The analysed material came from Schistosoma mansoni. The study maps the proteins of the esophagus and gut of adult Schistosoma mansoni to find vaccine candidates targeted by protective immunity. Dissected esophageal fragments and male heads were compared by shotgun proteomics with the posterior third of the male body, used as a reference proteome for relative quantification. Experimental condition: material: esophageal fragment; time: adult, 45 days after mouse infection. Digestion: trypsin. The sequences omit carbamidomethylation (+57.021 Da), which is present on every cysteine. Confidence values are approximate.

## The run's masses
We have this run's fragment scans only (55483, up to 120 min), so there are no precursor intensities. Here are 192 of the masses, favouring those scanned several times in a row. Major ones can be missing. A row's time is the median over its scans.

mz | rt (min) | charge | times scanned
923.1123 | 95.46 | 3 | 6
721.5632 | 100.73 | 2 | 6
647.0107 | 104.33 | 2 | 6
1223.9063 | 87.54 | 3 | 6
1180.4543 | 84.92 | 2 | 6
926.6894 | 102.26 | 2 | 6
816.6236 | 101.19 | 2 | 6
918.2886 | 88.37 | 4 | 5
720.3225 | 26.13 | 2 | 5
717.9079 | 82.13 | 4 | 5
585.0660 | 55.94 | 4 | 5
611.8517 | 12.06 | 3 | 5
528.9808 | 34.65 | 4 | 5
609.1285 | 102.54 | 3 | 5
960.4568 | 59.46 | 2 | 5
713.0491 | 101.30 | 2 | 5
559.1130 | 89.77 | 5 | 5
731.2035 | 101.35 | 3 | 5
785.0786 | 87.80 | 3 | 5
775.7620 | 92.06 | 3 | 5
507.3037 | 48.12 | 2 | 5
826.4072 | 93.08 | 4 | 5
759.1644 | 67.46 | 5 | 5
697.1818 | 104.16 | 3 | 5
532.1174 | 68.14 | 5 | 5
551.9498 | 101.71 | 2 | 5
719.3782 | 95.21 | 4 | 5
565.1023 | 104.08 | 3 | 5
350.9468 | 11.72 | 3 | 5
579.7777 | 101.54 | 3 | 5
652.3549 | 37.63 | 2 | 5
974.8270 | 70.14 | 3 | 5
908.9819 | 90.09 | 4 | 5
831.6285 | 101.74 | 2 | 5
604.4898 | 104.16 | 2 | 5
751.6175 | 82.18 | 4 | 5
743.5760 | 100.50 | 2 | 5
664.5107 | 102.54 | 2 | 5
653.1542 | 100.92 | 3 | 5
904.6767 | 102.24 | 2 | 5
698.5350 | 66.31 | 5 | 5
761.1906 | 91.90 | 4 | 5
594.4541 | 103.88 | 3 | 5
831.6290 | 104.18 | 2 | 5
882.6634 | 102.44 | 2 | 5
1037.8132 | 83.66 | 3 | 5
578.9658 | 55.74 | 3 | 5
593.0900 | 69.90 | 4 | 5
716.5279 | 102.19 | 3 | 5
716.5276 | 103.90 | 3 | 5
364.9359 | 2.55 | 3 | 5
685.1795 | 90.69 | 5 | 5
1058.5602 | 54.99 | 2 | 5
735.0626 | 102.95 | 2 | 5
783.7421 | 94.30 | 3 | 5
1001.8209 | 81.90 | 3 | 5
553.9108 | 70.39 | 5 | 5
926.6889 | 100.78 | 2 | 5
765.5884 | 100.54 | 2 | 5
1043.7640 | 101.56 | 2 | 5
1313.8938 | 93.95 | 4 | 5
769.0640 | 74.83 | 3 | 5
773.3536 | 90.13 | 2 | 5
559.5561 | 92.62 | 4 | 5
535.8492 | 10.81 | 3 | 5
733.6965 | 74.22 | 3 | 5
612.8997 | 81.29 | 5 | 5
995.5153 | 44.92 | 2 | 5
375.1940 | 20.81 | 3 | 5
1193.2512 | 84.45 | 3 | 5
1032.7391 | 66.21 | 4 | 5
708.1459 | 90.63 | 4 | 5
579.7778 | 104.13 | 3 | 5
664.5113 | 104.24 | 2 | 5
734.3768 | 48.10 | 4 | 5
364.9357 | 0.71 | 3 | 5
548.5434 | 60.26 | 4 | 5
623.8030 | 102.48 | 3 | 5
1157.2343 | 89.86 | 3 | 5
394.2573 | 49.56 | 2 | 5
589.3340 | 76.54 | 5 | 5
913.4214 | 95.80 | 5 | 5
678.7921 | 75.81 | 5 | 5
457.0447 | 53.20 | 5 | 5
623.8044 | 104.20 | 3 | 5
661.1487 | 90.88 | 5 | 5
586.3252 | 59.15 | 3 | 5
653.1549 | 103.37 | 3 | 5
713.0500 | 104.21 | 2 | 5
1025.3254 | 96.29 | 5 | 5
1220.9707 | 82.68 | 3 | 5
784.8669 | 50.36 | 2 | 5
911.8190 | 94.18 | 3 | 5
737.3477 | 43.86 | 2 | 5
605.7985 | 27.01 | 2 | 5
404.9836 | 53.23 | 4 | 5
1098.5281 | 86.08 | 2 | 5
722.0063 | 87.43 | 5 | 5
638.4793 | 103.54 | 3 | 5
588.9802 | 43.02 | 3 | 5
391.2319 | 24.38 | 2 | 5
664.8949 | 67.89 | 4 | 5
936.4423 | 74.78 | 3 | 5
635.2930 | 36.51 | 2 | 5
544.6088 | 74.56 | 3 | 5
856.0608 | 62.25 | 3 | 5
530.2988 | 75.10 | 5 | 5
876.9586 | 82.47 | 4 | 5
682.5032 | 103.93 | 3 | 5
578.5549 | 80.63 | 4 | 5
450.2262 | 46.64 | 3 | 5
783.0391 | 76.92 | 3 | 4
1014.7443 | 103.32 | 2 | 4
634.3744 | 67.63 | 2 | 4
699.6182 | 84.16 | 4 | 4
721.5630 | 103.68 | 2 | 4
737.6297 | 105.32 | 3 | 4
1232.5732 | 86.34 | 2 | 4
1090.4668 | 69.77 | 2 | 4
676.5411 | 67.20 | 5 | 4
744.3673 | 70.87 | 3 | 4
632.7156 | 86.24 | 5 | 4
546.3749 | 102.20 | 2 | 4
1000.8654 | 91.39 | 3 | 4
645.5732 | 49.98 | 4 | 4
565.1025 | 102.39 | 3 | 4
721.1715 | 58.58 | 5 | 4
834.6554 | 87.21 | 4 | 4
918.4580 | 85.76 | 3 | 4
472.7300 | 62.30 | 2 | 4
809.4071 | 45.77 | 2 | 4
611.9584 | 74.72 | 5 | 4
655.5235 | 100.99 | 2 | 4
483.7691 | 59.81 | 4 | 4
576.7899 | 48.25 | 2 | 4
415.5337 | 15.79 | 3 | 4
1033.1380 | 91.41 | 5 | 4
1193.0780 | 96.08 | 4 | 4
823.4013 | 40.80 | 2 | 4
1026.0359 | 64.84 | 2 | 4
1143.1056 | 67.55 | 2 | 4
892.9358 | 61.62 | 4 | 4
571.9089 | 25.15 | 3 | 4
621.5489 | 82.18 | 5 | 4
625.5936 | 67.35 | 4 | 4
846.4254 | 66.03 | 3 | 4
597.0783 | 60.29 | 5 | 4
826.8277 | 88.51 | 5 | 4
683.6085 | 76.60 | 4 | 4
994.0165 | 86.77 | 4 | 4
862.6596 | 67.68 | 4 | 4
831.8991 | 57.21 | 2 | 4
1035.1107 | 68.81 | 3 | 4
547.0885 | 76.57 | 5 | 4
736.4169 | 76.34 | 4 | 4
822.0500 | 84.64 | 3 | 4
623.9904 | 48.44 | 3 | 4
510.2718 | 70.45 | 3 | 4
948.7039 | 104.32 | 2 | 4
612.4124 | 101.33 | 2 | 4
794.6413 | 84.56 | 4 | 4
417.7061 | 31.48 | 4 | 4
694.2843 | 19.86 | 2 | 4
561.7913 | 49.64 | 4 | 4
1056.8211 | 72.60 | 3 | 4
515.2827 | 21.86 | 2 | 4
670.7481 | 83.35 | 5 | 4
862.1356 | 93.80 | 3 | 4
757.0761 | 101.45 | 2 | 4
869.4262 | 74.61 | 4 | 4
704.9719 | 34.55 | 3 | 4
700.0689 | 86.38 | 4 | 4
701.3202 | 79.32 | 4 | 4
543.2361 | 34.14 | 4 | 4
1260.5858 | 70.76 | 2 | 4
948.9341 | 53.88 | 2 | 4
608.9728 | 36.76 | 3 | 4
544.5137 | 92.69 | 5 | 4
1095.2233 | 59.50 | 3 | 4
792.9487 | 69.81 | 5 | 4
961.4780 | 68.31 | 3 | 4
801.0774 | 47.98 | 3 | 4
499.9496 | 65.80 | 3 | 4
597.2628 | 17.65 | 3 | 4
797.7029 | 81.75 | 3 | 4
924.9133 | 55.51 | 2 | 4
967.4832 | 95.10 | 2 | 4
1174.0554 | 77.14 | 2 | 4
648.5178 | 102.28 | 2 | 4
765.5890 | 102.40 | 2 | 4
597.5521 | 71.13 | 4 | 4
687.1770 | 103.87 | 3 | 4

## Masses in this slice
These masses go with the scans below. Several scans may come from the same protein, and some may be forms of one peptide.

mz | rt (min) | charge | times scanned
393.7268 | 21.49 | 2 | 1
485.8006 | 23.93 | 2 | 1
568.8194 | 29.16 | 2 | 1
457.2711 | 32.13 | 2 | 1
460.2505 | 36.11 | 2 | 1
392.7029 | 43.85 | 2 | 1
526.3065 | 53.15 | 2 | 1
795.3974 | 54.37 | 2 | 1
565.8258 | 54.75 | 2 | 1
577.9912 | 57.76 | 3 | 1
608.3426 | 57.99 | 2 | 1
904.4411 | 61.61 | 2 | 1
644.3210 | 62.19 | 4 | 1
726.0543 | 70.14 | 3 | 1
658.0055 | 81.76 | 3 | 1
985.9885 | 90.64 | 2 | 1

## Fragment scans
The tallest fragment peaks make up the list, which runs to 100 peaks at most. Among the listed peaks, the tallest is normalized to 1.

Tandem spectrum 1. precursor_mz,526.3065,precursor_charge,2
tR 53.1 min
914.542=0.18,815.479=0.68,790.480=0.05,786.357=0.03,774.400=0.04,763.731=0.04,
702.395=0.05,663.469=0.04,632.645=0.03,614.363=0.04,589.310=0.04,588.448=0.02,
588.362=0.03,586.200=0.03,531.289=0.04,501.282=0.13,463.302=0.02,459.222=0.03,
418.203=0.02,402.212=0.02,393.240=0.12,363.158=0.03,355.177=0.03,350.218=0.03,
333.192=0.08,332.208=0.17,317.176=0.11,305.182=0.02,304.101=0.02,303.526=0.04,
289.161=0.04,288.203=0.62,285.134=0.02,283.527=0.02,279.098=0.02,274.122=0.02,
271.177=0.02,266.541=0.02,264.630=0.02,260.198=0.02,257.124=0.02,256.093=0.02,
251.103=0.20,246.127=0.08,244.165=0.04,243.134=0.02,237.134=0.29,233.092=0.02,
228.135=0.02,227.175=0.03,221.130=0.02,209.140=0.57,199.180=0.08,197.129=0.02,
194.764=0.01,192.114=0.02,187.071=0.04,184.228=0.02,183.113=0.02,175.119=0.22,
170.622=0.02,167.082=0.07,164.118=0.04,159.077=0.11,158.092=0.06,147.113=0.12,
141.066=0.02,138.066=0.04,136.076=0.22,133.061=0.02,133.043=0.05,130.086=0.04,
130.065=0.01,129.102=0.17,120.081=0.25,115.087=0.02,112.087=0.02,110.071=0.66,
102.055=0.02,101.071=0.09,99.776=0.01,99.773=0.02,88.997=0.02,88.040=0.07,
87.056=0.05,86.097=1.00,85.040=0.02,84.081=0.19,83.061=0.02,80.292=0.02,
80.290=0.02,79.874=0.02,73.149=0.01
Peptide call: HVLIWDLR
Match probability: 0.99
Protein: Putative mitotic checkpoint protein bub3 (A0A3Q0KF79)
Marked peaks: Imm-L/I (86.097); y6 (815.479); Imm-H (110.071); y2 (288.203); a2 (209.140); b2 (237.134); y1 (175.119); y7 (914.542); b3-H2O (332.208); internal LI-CO (199.180); Imm-D (88.040); y1-NH3 (158.092); y5 (702.395); y4 (589.310); b3 (350.218); internal LI (227.175); Imm-R-NH3 (112.087); b4 (463.302); y2-NH3 (271.177)

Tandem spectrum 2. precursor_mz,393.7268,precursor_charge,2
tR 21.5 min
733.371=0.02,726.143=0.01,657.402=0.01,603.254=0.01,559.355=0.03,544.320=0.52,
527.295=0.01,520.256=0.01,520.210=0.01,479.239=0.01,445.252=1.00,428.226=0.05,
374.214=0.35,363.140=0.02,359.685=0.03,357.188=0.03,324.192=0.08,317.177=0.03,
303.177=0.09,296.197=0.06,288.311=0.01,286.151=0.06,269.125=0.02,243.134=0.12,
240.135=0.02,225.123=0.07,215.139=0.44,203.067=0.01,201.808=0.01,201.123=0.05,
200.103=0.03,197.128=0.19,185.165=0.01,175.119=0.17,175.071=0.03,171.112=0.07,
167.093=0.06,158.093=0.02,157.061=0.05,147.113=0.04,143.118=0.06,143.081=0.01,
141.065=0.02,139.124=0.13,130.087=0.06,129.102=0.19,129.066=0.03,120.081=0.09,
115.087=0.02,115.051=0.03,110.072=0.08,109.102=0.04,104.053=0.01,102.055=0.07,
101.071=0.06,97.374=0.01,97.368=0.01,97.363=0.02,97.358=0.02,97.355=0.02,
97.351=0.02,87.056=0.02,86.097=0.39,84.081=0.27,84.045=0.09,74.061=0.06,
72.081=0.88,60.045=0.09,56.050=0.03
Peptide call: ELVAAQR
Match probability: 0.99
Protein: Putative endophilin B1 (A0A3Q0KS21)
Marked peaks: y4 (445.252); Imm-V (72.081); y5 (544.320); a2 (215.139); Imm-L/I (86.097); y3 (374.214); y1 (175.119); b2 (243.134); Imm-E-H2O (84.045); y2 (303.177); b3-H2O (324.192); a1 (102.055); b2-H2O (225.123); internal VA (171.112); Imm-Q (101.071); y2-NH3 (286.151); internal VA-CO (143.118); y4-NH3 (428.226); y3-NH3 (357.188); internal AQ (200.103); y1-NH3 (158.093); internal AA-CO (115.087); y6 (657.402); y5-NH3 (527.295); internal AA (143.081)

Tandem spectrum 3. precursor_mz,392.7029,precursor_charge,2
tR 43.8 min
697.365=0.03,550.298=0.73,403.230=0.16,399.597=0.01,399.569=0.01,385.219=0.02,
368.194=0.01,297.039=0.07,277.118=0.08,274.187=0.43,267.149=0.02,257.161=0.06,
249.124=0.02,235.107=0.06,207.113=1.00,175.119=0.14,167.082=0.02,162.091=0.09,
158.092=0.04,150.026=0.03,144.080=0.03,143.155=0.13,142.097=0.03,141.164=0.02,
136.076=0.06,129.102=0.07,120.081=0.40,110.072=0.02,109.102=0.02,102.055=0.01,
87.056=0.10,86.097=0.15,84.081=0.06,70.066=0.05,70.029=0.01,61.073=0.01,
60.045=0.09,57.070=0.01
Peptide call: SFAFQGK
Match probability: 0.55
Also possible: SFFAQGK (0.15); something else (0.30)
The peaks leave doubt about the order of one residue pair.
Protein: Putative thymidylate synthase (A0A3Q0KMG0), if the peptide is right
Marked peaks, assuming the first: a2 (207.113); y5 (550.298); Imm-F (120.081); a1 (60.045); y1-H2O (129.102); b2 (235.107); Imm-K-NH3 (84.081); y6 (697.365)

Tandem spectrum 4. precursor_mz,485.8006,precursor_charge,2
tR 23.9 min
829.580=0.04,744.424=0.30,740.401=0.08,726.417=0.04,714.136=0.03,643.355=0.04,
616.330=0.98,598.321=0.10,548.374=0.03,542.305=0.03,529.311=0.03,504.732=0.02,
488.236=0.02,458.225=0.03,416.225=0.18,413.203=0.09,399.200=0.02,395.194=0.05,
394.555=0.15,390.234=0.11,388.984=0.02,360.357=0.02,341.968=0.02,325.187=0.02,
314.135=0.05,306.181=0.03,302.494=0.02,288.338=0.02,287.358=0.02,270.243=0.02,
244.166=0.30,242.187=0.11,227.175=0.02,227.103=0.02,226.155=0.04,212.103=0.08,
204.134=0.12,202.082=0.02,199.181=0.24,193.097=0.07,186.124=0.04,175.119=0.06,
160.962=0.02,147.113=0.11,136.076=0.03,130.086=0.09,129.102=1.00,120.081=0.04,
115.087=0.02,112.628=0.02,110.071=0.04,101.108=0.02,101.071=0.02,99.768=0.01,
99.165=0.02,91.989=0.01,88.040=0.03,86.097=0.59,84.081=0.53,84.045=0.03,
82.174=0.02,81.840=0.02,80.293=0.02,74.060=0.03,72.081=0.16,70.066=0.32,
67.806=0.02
Peptide call: LLKPESVGK
Match probability: 0.98
Protein: Proliferation-associated protein 2G4, 38kDa (M24 family) (A0A3Q0KPU0)
Marked peaks: y1-H2O (129.102); y6 (616.330); Imm-L/I (86.097); Imm-K-NH3 (84.081); Imm-P (70.066); y7 (744.424); a2 (199.181); Imm-V (72.081); y2 (204.134); y1 (147.113); y4 (390.234); internal LK (242.187); y6-H2O (598.321); internal PESV (413.203); y1-NH3 (130.086); internal PES (314.135); internal KP (226.155); y7-H2O (726.417); y2-H2O (186.124); Imm-E-H2O (84.045); b2 (227.175); internal PE (227.103); Imm-K (101.108)

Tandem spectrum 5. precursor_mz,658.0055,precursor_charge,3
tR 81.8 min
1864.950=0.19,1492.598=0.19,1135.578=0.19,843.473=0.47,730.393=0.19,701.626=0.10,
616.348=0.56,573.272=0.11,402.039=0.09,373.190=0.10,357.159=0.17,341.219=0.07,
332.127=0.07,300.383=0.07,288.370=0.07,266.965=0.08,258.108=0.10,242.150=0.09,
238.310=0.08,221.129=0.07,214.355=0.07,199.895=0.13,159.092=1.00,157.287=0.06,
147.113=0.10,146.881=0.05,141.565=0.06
Peptide call: QIMEAIEQWINPCVLK
Match probability: 0.90
Protein: Putative endophilin B1 (A0A3Q0KS21)
Marked peaks: Imm-W (159.092); y5 (616.348); y7 (843.473); y6 (730.393); internal PCV (357.159); b5 (573.272); y1 (147.113); internal EQ (258.108); b3 (373.190); b2 (242.150); internal MEA (332.127)

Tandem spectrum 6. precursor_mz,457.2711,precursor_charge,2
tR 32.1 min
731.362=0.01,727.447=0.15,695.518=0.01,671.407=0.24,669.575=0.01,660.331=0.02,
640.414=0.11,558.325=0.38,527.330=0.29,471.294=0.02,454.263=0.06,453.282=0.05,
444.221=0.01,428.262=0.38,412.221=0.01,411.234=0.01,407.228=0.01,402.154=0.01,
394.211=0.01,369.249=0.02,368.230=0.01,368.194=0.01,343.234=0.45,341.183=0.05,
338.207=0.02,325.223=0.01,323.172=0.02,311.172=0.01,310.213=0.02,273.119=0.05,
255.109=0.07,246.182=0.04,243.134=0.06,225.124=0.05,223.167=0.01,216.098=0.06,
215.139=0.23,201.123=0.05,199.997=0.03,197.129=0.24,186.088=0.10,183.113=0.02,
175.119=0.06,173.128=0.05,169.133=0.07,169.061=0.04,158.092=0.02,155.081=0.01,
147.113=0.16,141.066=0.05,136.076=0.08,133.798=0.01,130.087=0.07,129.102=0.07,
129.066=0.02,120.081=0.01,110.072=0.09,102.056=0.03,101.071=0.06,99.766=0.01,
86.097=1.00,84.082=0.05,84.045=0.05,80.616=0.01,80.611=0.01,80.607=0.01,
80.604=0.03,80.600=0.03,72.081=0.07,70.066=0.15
Peptide call: ELLSQPVK
Match probability: 0.99
Protein: Proliferation-associated protein 2G4, 38kDa (M24 family) (A0A3Q0KPU0)
Marked peaks: Imm-L/I (86.097); y3 (343.234); y5 (558.325); y6 (671.407); internal PV (197.129); a2 (215.139); y1 (147.113); Imm-P (70.066); Imm-V (72.081); y1-H2O (129.102); y1-NH3 (130.087); internal PV-CO (169.133); y4-NH3 (454.263); internal SQ (216.098); b2 (243.134); Imm-Q (101.071); Imm-K-NH3 (84.082); b2-H2O (225.124); Imm-E-H2O (84.045); internal LS (201.123); y4-H2O (453.282); internal LS-CO (173.128); y2 (246.182); a1 (102.056); b3-H2O (338.207); y4 (471.294); internal LS-H2O (183.113); internal SQPV (412.221); y3-H2O (325.223)

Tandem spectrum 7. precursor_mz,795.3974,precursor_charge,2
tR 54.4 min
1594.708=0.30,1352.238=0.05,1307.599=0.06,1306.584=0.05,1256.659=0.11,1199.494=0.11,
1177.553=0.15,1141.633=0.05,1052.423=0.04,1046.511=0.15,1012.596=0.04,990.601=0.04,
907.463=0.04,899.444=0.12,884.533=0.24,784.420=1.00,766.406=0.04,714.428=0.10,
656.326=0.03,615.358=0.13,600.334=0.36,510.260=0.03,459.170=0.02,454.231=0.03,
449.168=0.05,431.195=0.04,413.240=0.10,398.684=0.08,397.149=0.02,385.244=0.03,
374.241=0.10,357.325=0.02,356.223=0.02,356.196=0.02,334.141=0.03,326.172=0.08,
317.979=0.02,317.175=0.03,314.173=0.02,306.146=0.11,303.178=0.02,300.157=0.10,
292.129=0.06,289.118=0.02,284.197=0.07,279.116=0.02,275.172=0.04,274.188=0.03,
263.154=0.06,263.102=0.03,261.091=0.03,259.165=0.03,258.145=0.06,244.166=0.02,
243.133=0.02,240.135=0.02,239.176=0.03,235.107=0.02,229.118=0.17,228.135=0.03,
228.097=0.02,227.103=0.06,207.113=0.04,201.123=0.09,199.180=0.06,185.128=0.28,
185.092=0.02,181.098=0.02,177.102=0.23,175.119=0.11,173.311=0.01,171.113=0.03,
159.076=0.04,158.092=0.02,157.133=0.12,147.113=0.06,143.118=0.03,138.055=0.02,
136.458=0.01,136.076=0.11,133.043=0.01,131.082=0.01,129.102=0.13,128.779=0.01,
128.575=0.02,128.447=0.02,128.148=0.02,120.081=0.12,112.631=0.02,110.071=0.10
Peptide call: IAVEMFDPSPEVQK
Match probability: 0.99
Protein: Putative mitotic checkpoint protein bub3 (A0A3Q0KF79)
Marked peaks: y7 (784.420); y5 (600.334); b2 (185.128); internal VE (229.118); y10 (1177.553); y9 (1046.511); y1-H2O (129.102); Imm-F (120.081); y8 (899.444); a2 (157.133); internal AVE (300.157); b4 (413.240); y3 (374.241); internal VE-CO (201.123); internal PEV (326.172); b3 (284.197); y1 (147.113); y2-NH3 (258.145); internal PE (227.103); internal AVEM (431.195); y7-H2O (766.406); y2 (275.172); a4 (385.244); internal PEVQ (454.231); internal EM (261.091); internal AV (171.113); internal AV-CO (143.118); internal VQ (228.135); internal FD (263.102); internal FD-CO (235.107); internal PS (185.092); internal MF (279.116)

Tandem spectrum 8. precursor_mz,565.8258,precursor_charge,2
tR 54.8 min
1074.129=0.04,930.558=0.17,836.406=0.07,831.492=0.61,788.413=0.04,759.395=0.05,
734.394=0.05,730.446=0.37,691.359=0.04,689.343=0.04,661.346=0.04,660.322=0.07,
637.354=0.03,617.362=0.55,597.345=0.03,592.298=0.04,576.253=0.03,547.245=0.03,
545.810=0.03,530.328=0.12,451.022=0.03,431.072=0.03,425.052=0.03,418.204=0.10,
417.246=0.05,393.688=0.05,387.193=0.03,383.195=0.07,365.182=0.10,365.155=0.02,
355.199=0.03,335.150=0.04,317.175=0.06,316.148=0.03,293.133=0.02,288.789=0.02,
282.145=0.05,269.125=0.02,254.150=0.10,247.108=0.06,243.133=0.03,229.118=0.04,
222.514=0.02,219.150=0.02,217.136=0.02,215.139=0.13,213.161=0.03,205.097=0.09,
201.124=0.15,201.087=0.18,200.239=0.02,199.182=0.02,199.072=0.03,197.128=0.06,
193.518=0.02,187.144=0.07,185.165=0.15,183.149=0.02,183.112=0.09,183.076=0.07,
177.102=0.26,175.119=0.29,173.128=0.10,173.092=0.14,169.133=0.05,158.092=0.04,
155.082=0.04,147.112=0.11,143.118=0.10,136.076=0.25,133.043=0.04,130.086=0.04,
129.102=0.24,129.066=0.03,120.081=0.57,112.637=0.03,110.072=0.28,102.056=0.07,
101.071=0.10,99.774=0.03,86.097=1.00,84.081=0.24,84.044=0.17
Peptide call: EAVTLSLLER
Match probability: 0.99
Protein: Spliceosome-associated protein CWC27 homolog (A0A3Q0KIH3)
Marked peaks: Imm-L/I (86.097); y7 (831.492); y5 (617.362); y6 (730.446); y1 (175.119); b2 (201.087); Imm-E-H2O (84.044); y8 (930.558); internal VT (201.124); a2 (173.092); internal TL (215.139); y4 (530.328); internal VT-CO (173.128); internal VT-H2O (183.112); b2-H2O (183.076); a1 (102.056); b4-H2O (383.195); internal TL-CO (187.144); internal TL-H2O (197.128); b3-H2O (282.145); y3 (417.246); y1-NH3 (158.092); internal LE (243.133)

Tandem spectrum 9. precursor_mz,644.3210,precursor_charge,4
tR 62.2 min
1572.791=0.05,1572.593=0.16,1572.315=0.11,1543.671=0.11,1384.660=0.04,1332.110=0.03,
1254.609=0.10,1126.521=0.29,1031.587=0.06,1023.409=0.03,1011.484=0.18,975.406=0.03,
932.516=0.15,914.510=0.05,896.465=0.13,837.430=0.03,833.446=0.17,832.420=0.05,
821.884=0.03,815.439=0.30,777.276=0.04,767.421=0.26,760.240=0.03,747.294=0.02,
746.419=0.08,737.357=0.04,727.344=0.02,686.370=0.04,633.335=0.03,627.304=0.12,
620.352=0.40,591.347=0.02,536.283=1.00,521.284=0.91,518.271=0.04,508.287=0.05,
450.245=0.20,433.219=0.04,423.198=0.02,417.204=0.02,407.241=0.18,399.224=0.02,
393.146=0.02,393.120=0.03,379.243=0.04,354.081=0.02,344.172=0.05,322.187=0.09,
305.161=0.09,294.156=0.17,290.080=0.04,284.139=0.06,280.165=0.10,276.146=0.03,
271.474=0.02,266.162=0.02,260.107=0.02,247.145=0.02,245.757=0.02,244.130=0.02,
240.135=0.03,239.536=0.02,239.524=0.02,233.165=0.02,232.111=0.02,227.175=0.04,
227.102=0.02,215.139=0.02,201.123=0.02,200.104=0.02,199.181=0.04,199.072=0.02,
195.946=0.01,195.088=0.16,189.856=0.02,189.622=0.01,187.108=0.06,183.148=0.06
Peptide call: HGVIEPLSVVCEKDDEFVAQFR
Match probability: 0.99
Protein: Proliferation-associated protein 2G4, 38kDa (M24 family) (A0A3Q0KPU0)
Marked peaks: b5 (536.283); y4 (521.284); y5 (620.352); b8-H2O (815.439); y9 (1126.521); y6 (767.421); y3 (450.245); b4 (407.241); y8 (1011.484); b8 (833.446); b3 (294.156); b2 (195.088); b9 (932.516); y7 (896.465); y12 (1543.671); y10 (1254.609); y2-NH3 (305.161); y2 (322.187); b7 (746.419); b10 (1031.587); internal SV (187.108); b9-H2O (914.510); a5 (508.287); internal CE (290.080); b5-H2O (518.271); a4 (379.243); y3-NH3 (433.219); b3-H2O (276.146); y13++ (821.884); b6 (633.335); internal AQ (200.104); internal GVIE (399.224); internal FV (247.145); a3 (266.162); internal VC (260.107); internal VC-CO (232.111); internal LS (201.123); internal KD (244.130); internal EP (227.102)

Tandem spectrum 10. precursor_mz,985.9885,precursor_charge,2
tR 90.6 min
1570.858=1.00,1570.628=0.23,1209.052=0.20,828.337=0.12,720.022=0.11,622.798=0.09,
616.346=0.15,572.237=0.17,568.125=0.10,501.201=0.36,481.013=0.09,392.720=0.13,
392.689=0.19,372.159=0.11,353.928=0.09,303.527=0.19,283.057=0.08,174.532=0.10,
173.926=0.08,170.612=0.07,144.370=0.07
Against scan 5, this peptide measures about 1.03 Da lighter. Shared peaks include scan 5's y5. Moved by the same mass: that scan's b3 to 372.159, b5 to 572.237.
Peptide call: [-17.0265]-QIM[+15.9949]EAIEQWINPCVLK
Match probability: 0.90
Protein: Putative endophilin B1 (A0A3Q0KS21)
Marked peaks: b4 (501.201); b5 (572.237); y5 (616.346); b3 (372.159)

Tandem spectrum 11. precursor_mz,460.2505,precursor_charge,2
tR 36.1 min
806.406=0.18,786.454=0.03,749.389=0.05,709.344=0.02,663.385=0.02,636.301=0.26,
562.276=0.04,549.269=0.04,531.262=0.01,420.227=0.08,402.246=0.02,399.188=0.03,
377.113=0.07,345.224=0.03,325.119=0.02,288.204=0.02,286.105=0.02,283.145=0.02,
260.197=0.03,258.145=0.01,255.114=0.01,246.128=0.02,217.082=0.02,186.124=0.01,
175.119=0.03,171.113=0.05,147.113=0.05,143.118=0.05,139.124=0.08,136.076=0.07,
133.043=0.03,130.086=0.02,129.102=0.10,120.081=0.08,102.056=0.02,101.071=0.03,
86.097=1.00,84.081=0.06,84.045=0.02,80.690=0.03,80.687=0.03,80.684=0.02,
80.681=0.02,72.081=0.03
Peptide call: LGISECIK
Match probability: 0.99
Protein: Proliferation-associated protein 2G4, 38kDa (M24 family) (A0A3Q0KPU0)
Marked peaks: Imm-L/I (86.097); y5 (636.301); y7 (806.406); y1-H2O (129.102); y3 (420.227); internal SEC (377.113); Imm-K-NH3 (84.081); a2 (143.118); y6 (749.389); y1 (147.113); b2 (171.113); y4 (549.269); Imm-C(cam) (133.043); y2 (260.197); Imm-E-H2O (84.045); y1-NH3 (130.086); Imm-E (102.056); internal SE (217.082); y4-H2O (531.262); internal GIS (258.145)

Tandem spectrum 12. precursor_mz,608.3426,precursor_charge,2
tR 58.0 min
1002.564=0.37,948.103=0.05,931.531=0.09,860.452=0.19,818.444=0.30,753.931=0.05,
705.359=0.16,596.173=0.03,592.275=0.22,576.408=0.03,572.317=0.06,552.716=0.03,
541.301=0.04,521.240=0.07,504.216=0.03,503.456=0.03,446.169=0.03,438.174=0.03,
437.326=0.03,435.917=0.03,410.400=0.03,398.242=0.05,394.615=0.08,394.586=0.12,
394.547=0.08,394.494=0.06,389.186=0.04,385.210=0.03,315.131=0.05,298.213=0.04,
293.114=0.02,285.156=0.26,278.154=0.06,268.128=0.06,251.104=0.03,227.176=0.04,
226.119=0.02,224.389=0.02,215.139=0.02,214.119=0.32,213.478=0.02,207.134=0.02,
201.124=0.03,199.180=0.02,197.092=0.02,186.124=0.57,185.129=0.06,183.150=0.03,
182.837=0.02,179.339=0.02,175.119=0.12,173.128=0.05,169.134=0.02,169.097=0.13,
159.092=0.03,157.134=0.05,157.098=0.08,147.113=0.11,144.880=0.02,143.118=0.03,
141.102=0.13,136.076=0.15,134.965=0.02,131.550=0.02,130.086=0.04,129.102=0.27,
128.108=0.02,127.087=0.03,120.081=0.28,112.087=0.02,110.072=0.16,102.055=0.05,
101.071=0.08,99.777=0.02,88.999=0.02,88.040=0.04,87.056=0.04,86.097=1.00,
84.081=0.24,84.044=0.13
Peptide call: NVALLIANEMK
Match probability: 0.99
Protein: Prenylcys_lyase domain-containing protein (A0A3Q0KKU2)
Marked peaks: Imm-L/I (86.097); a2 (186.124); y9 (1002.564); b2 (214.119); y7 (818.444); y1-H2O (129.102); b3 (285.156); Imm-K-NH3 (84.081); y5 (592.275); y6 (705.359); Imm-E-H2O (84.044); y1 (147.113); y8 (931.531); y4 (521.240); internal AL (185.129); b3-NH3 (268.128); y2 (278.154); Imm-E (102.055); internal ANE (315.131); internal AL-CO (157.134); b4 (398.242); internal LL (227.176); a1 (87.056); y3-H2O (389.186); internal ALL (298.213); y1-NH3 (130.086); y4-NH3 (504.216); internal ANEM (446.169); b2-NH3 (197.092); internal LL-CO (199.180)

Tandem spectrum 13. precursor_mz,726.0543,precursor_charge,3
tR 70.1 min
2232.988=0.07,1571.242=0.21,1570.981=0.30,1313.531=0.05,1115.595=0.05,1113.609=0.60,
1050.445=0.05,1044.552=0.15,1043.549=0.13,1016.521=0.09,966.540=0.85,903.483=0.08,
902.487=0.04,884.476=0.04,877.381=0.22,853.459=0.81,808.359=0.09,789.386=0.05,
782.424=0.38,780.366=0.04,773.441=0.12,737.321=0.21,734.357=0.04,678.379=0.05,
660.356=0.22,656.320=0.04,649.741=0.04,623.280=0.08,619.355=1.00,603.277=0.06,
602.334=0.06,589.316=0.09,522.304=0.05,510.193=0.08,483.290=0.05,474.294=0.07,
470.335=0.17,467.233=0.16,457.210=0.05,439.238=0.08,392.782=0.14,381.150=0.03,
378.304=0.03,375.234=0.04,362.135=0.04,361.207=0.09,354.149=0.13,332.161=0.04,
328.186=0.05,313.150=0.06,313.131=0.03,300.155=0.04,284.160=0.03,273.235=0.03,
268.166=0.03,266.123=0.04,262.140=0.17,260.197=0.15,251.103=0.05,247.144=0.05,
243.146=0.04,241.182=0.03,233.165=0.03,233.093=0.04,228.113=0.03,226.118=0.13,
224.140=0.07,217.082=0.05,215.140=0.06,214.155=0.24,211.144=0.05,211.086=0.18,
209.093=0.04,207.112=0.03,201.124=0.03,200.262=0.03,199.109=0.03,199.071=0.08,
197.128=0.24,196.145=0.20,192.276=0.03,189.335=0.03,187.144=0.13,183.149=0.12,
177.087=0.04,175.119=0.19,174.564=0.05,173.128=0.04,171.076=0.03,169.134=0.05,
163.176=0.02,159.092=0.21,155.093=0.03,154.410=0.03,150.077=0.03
Peptide call: QLYSEISNKFLAYPFSLR
Match probability: 0.99
Protein: Proliferation-associated protein 2G4, 38kDa (M24 family) (A0A3Q0KPU0)
Marked peaks: y5 (619.355); y8 (966.540); y7 (853.459); y9 (1113.609); y6 (782.424); a2 (214.155); y1 (175.119); internal SE-H2O (199.071); b2-H2O (224.140); b5-H2O (603.277); y5-NH3 (602.334); y4 (522.304); internal YS (251.103); internal SE (217.082); y11++ (678.379); internal AYP (332.161); y3 (375.234); internal NK (243.146); internal YS-H2O (233.093); internal IS-CO (173.128); internal IS (201.124)

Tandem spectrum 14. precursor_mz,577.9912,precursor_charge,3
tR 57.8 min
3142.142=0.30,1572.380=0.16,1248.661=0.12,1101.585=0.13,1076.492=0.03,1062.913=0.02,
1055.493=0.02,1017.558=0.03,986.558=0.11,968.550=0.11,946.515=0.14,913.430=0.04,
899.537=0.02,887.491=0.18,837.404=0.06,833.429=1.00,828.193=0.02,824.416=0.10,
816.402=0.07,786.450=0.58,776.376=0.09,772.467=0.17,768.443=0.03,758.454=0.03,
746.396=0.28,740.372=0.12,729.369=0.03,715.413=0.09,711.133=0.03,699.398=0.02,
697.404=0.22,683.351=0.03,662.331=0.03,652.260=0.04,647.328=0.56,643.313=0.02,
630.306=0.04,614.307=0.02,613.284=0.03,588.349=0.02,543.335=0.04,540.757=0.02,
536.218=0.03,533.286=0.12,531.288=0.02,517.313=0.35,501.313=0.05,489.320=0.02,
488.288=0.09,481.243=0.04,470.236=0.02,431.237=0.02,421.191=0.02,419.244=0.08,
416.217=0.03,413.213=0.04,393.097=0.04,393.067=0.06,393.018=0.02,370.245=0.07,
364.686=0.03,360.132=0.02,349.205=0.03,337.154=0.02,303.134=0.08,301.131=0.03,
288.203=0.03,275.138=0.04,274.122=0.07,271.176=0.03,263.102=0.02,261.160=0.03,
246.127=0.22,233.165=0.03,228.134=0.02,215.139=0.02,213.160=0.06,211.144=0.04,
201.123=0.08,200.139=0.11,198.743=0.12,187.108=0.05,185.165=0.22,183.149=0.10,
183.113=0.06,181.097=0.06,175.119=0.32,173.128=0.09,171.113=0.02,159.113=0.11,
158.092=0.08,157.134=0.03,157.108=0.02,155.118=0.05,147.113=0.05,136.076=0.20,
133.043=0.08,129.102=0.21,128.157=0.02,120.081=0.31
Peptide call: KGIAFPTAISVNNMIR
Match probability: 0.99
Protein: Proliferation-associated protein 2G4, 38kDa (M24 family) (A0A3Q0KPU0)
Marked peaks: y7 (833.429); b8 (786.450); y5 (647.328); b5 (517.313); y1 (175.119); Imm-F (120.081); y6 (746.396); b7-H2O (697.404); y8 (946.515); y4 (533.286); b10 (986.558); internal SV-CO (159.113); b10-H2O (968.550); b7 (715.413); internal IS-CO (173.128); y1-NH3 (158.092); y3 (419.244); internal IS (201.123); b4 (370.245); y7-NH3 (816.402); internal IS-H2O (183.113); internal SV (187.108); y5-NH3 (630.306); y2-NH3 (271.176); y2 (288.203); y6-NH3 (729.369); b8-H2O (768.443); y9 (1017.558); b7-H2O++ (349.205); a8 (758.454); a5 (489.320); internal GI (171.113); b9 (899.537); y1-H2O (157.108); internal NNM (360.132)
Apparently also in the isolation window: VICLFDVDGTLTKPR (3+), giving b2 (213.160); y4 (501.313); y7 (772.467); y8 (887.491); y10 (1101.585); y11 (1248.661)

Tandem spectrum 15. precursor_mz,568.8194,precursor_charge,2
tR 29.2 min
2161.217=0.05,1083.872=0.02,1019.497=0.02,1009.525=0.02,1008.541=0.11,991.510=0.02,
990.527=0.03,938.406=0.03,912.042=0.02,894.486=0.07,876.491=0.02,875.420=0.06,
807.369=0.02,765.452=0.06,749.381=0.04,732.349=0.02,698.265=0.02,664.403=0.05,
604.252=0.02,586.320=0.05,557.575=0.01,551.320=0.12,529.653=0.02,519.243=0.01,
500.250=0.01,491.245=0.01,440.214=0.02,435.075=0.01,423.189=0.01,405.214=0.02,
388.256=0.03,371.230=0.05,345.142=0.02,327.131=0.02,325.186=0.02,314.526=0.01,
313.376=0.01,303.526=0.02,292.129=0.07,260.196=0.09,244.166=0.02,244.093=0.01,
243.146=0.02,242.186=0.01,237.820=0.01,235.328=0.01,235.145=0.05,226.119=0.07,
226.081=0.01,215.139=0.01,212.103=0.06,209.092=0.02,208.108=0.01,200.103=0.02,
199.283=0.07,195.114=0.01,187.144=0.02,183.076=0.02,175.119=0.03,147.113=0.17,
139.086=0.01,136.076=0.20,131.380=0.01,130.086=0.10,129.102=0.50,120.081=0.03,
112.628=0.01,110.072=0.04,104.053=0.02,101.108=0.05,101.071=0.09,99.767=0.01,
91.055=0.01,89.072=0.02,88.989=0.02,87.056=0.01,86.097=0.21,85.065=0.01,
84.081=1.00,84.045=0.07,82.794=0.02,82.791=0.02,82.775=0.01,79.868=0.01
Peptide call: KNETLYQLK
Match probability: 0.99
Protein: Proliferation-associated protein 2G4, 38kDa (M24 family) (A0A3Q0KPU0)
Marked peaks: Imm-K-NH3 (84.081); y1-H2O (129.102); Imm-L/I (86.097); Imm-Y (136.076); y1 (147.113); y4 (551.320); y8 (1008.541); y1-NH3 (130.086); y2 (260.196); Imm-Q (101.071); Imm-E-H2O (84.045); y7 (894.486); b2-NH3 (226.119); y6 (765.452); b5 (586.320); y5 (664.403); y3-NH3 (371.230); a1 (101.108); b6 (749.381); b8 (990.527); y3 (388.256); internal NET-H2O (327.131); b2 (243.146); internal NET (345.142); y8-NH3 (991.510); internal LYQ (405.214); y7-H2O (876.491); y2-H2O (242.186); Imm-N (87.056)

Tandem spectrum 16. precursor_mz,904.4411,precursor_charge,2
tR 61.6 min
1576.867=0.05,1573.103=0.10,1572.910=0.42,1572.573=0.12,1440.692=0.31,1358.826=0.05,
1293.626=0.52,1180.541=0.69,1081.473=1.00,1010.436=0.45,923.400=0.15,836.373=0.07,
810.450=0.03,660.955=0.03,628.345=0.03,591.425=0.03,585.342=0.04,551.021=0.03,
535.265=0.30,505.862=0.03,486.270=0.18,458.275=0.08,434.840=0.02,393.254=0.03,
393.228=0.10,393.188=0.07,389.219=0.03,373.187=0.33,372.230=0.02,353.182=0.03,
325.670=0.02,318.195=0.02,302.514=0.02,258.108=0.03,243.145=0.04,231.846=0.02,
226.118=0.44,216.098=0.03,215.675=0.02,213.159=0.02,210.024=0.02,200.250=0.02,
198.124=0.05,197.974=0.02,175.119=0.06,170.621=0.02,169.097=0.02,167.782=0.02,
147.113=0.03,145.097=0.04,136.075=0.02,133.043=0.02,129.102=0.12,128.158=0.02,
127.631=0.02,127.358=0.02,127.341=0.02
Peptide call: AAPQFLVASSWDCTVR
Match probability: 0.99
Protein: Putative mitotic checkpoint protein bub3 (A0A3Q0KF79)
Marked peaks: y9 (1081.473); y10 (1180.541); y11 (1293.626); y8 (1010.436); internal PQ (226.118); internal PQF (373.187); y12 (1440.692); y4 (535.265); internal PQFL (486.270); y7 (923.400); y6 (836.373); y1 (175.119); internal PQ-CO (198.124); internal PQFLV (585.342); internal QFL (389.219); b6 (628.345); Imm-C(cam) (133.043); internal LV (213.159); internal AP (169.097)

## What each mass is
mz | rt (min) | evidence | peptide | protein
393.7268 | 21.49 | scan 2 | ELVAAQR | Putative endophilin B1 (A0A3Q0KS21)
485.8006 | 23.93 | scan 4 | LLKPESVGK | Proliferation-associated protein 2G4, 38kDa (M24 family) (A0A3Q0KPU0)
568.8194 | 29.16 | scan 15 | KNETLYQLK | Proliferation-associated protein 2G4, 38kDa (M24 family) (A0A3Q0KPU0)
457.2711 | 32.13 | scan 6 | ELLSQPVK | Proliferation-associated protein 2G4, 38kDa (M24 family) (A0A3Q0KPU0)
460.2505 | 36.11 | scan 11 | LGISECIK | Proliferation-associated protein 2G4, 38kDa (M24 family) (A0A3Q0KPU0)
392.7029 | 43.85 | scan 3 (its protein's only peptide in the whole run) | SFAFQGK (uncertain) | Putative thymidylate synthase (A0A3Q0KMG0), if the peptide is right (rests on one peptide)
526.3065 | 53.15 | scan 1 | HVLIWDLR | Putative mitotic checkpoint protein bub3 (A0A3Q0KF79)
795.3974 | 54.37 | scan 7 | IAVEMFDPSPEVQK | Putative mitotic checkpoint protein bub3 (A0A3Q0KF79)
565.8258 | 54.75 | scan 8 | EAVTLSLLER | Spliceosome-associated protein CWC27 homolog (A0A3Q0KIH3)
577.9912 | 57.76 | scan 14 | KGIAFPTAISVNNMIR | Proliferation-associated protein 2G4, 38kDa (M24 family) (A0A3Q0KPU0)
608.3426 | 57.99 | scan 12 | NVALLIANEMK | Prenylcys_lyase domain-containing protein (A0A3Q0KKU2)
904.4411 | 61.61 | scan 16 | AAPQFLVASSWDCTVR | Putative mitotic checkpoint protein bub3 (A0A3Q0KF79)
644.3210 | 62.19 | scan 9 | HGVIEPLSVVCEKDDEFVAQFR | Proliferation-associated protein 2G4, 38kDa (M24 family) (A0A3Q0KPU0)
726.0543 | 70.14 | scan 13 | QLYSEISNKFLAYPFSLR | Proliferation-associated protein 2G4, 38kDa (M24 family) (A0A3Q0KPU0)
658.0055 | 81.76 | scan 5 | QIMEAIEQWINPCVLK | Putative endophilin B1 (A0A3Q0KS21)
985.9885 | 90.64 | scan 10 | [-17.0265]-QIM[+15.9949]EAIEQWINPCVLK | Putative endophilin B1 (A0A3Q0KS21)

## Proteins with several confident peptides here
- Scans 1, 7 and 16: 3 peptides of Putative mitotic checkpoint protein bub3 (A0A3Q0KF79). These scans cover residues 31-46, 175-182 and 220-233 of its 367 residues.
- Scans 2, 5 and 10: 2 peptides of Putative endophilin B1 (A0A3Q0KS21). These scans cover residues 51-66 and 228-234 of its 255 residues.
- Scans 4, 6, 9, 11, 13, 14 and 15: 7 peptides of Proliferation-associated protein 2G4, 38kDa (M24 family) (A0A3Q0KPU0). These scans cover residues 72-87, 251-259, 265-282, 292-321, 357-364 and 372-380 of its 383 residues.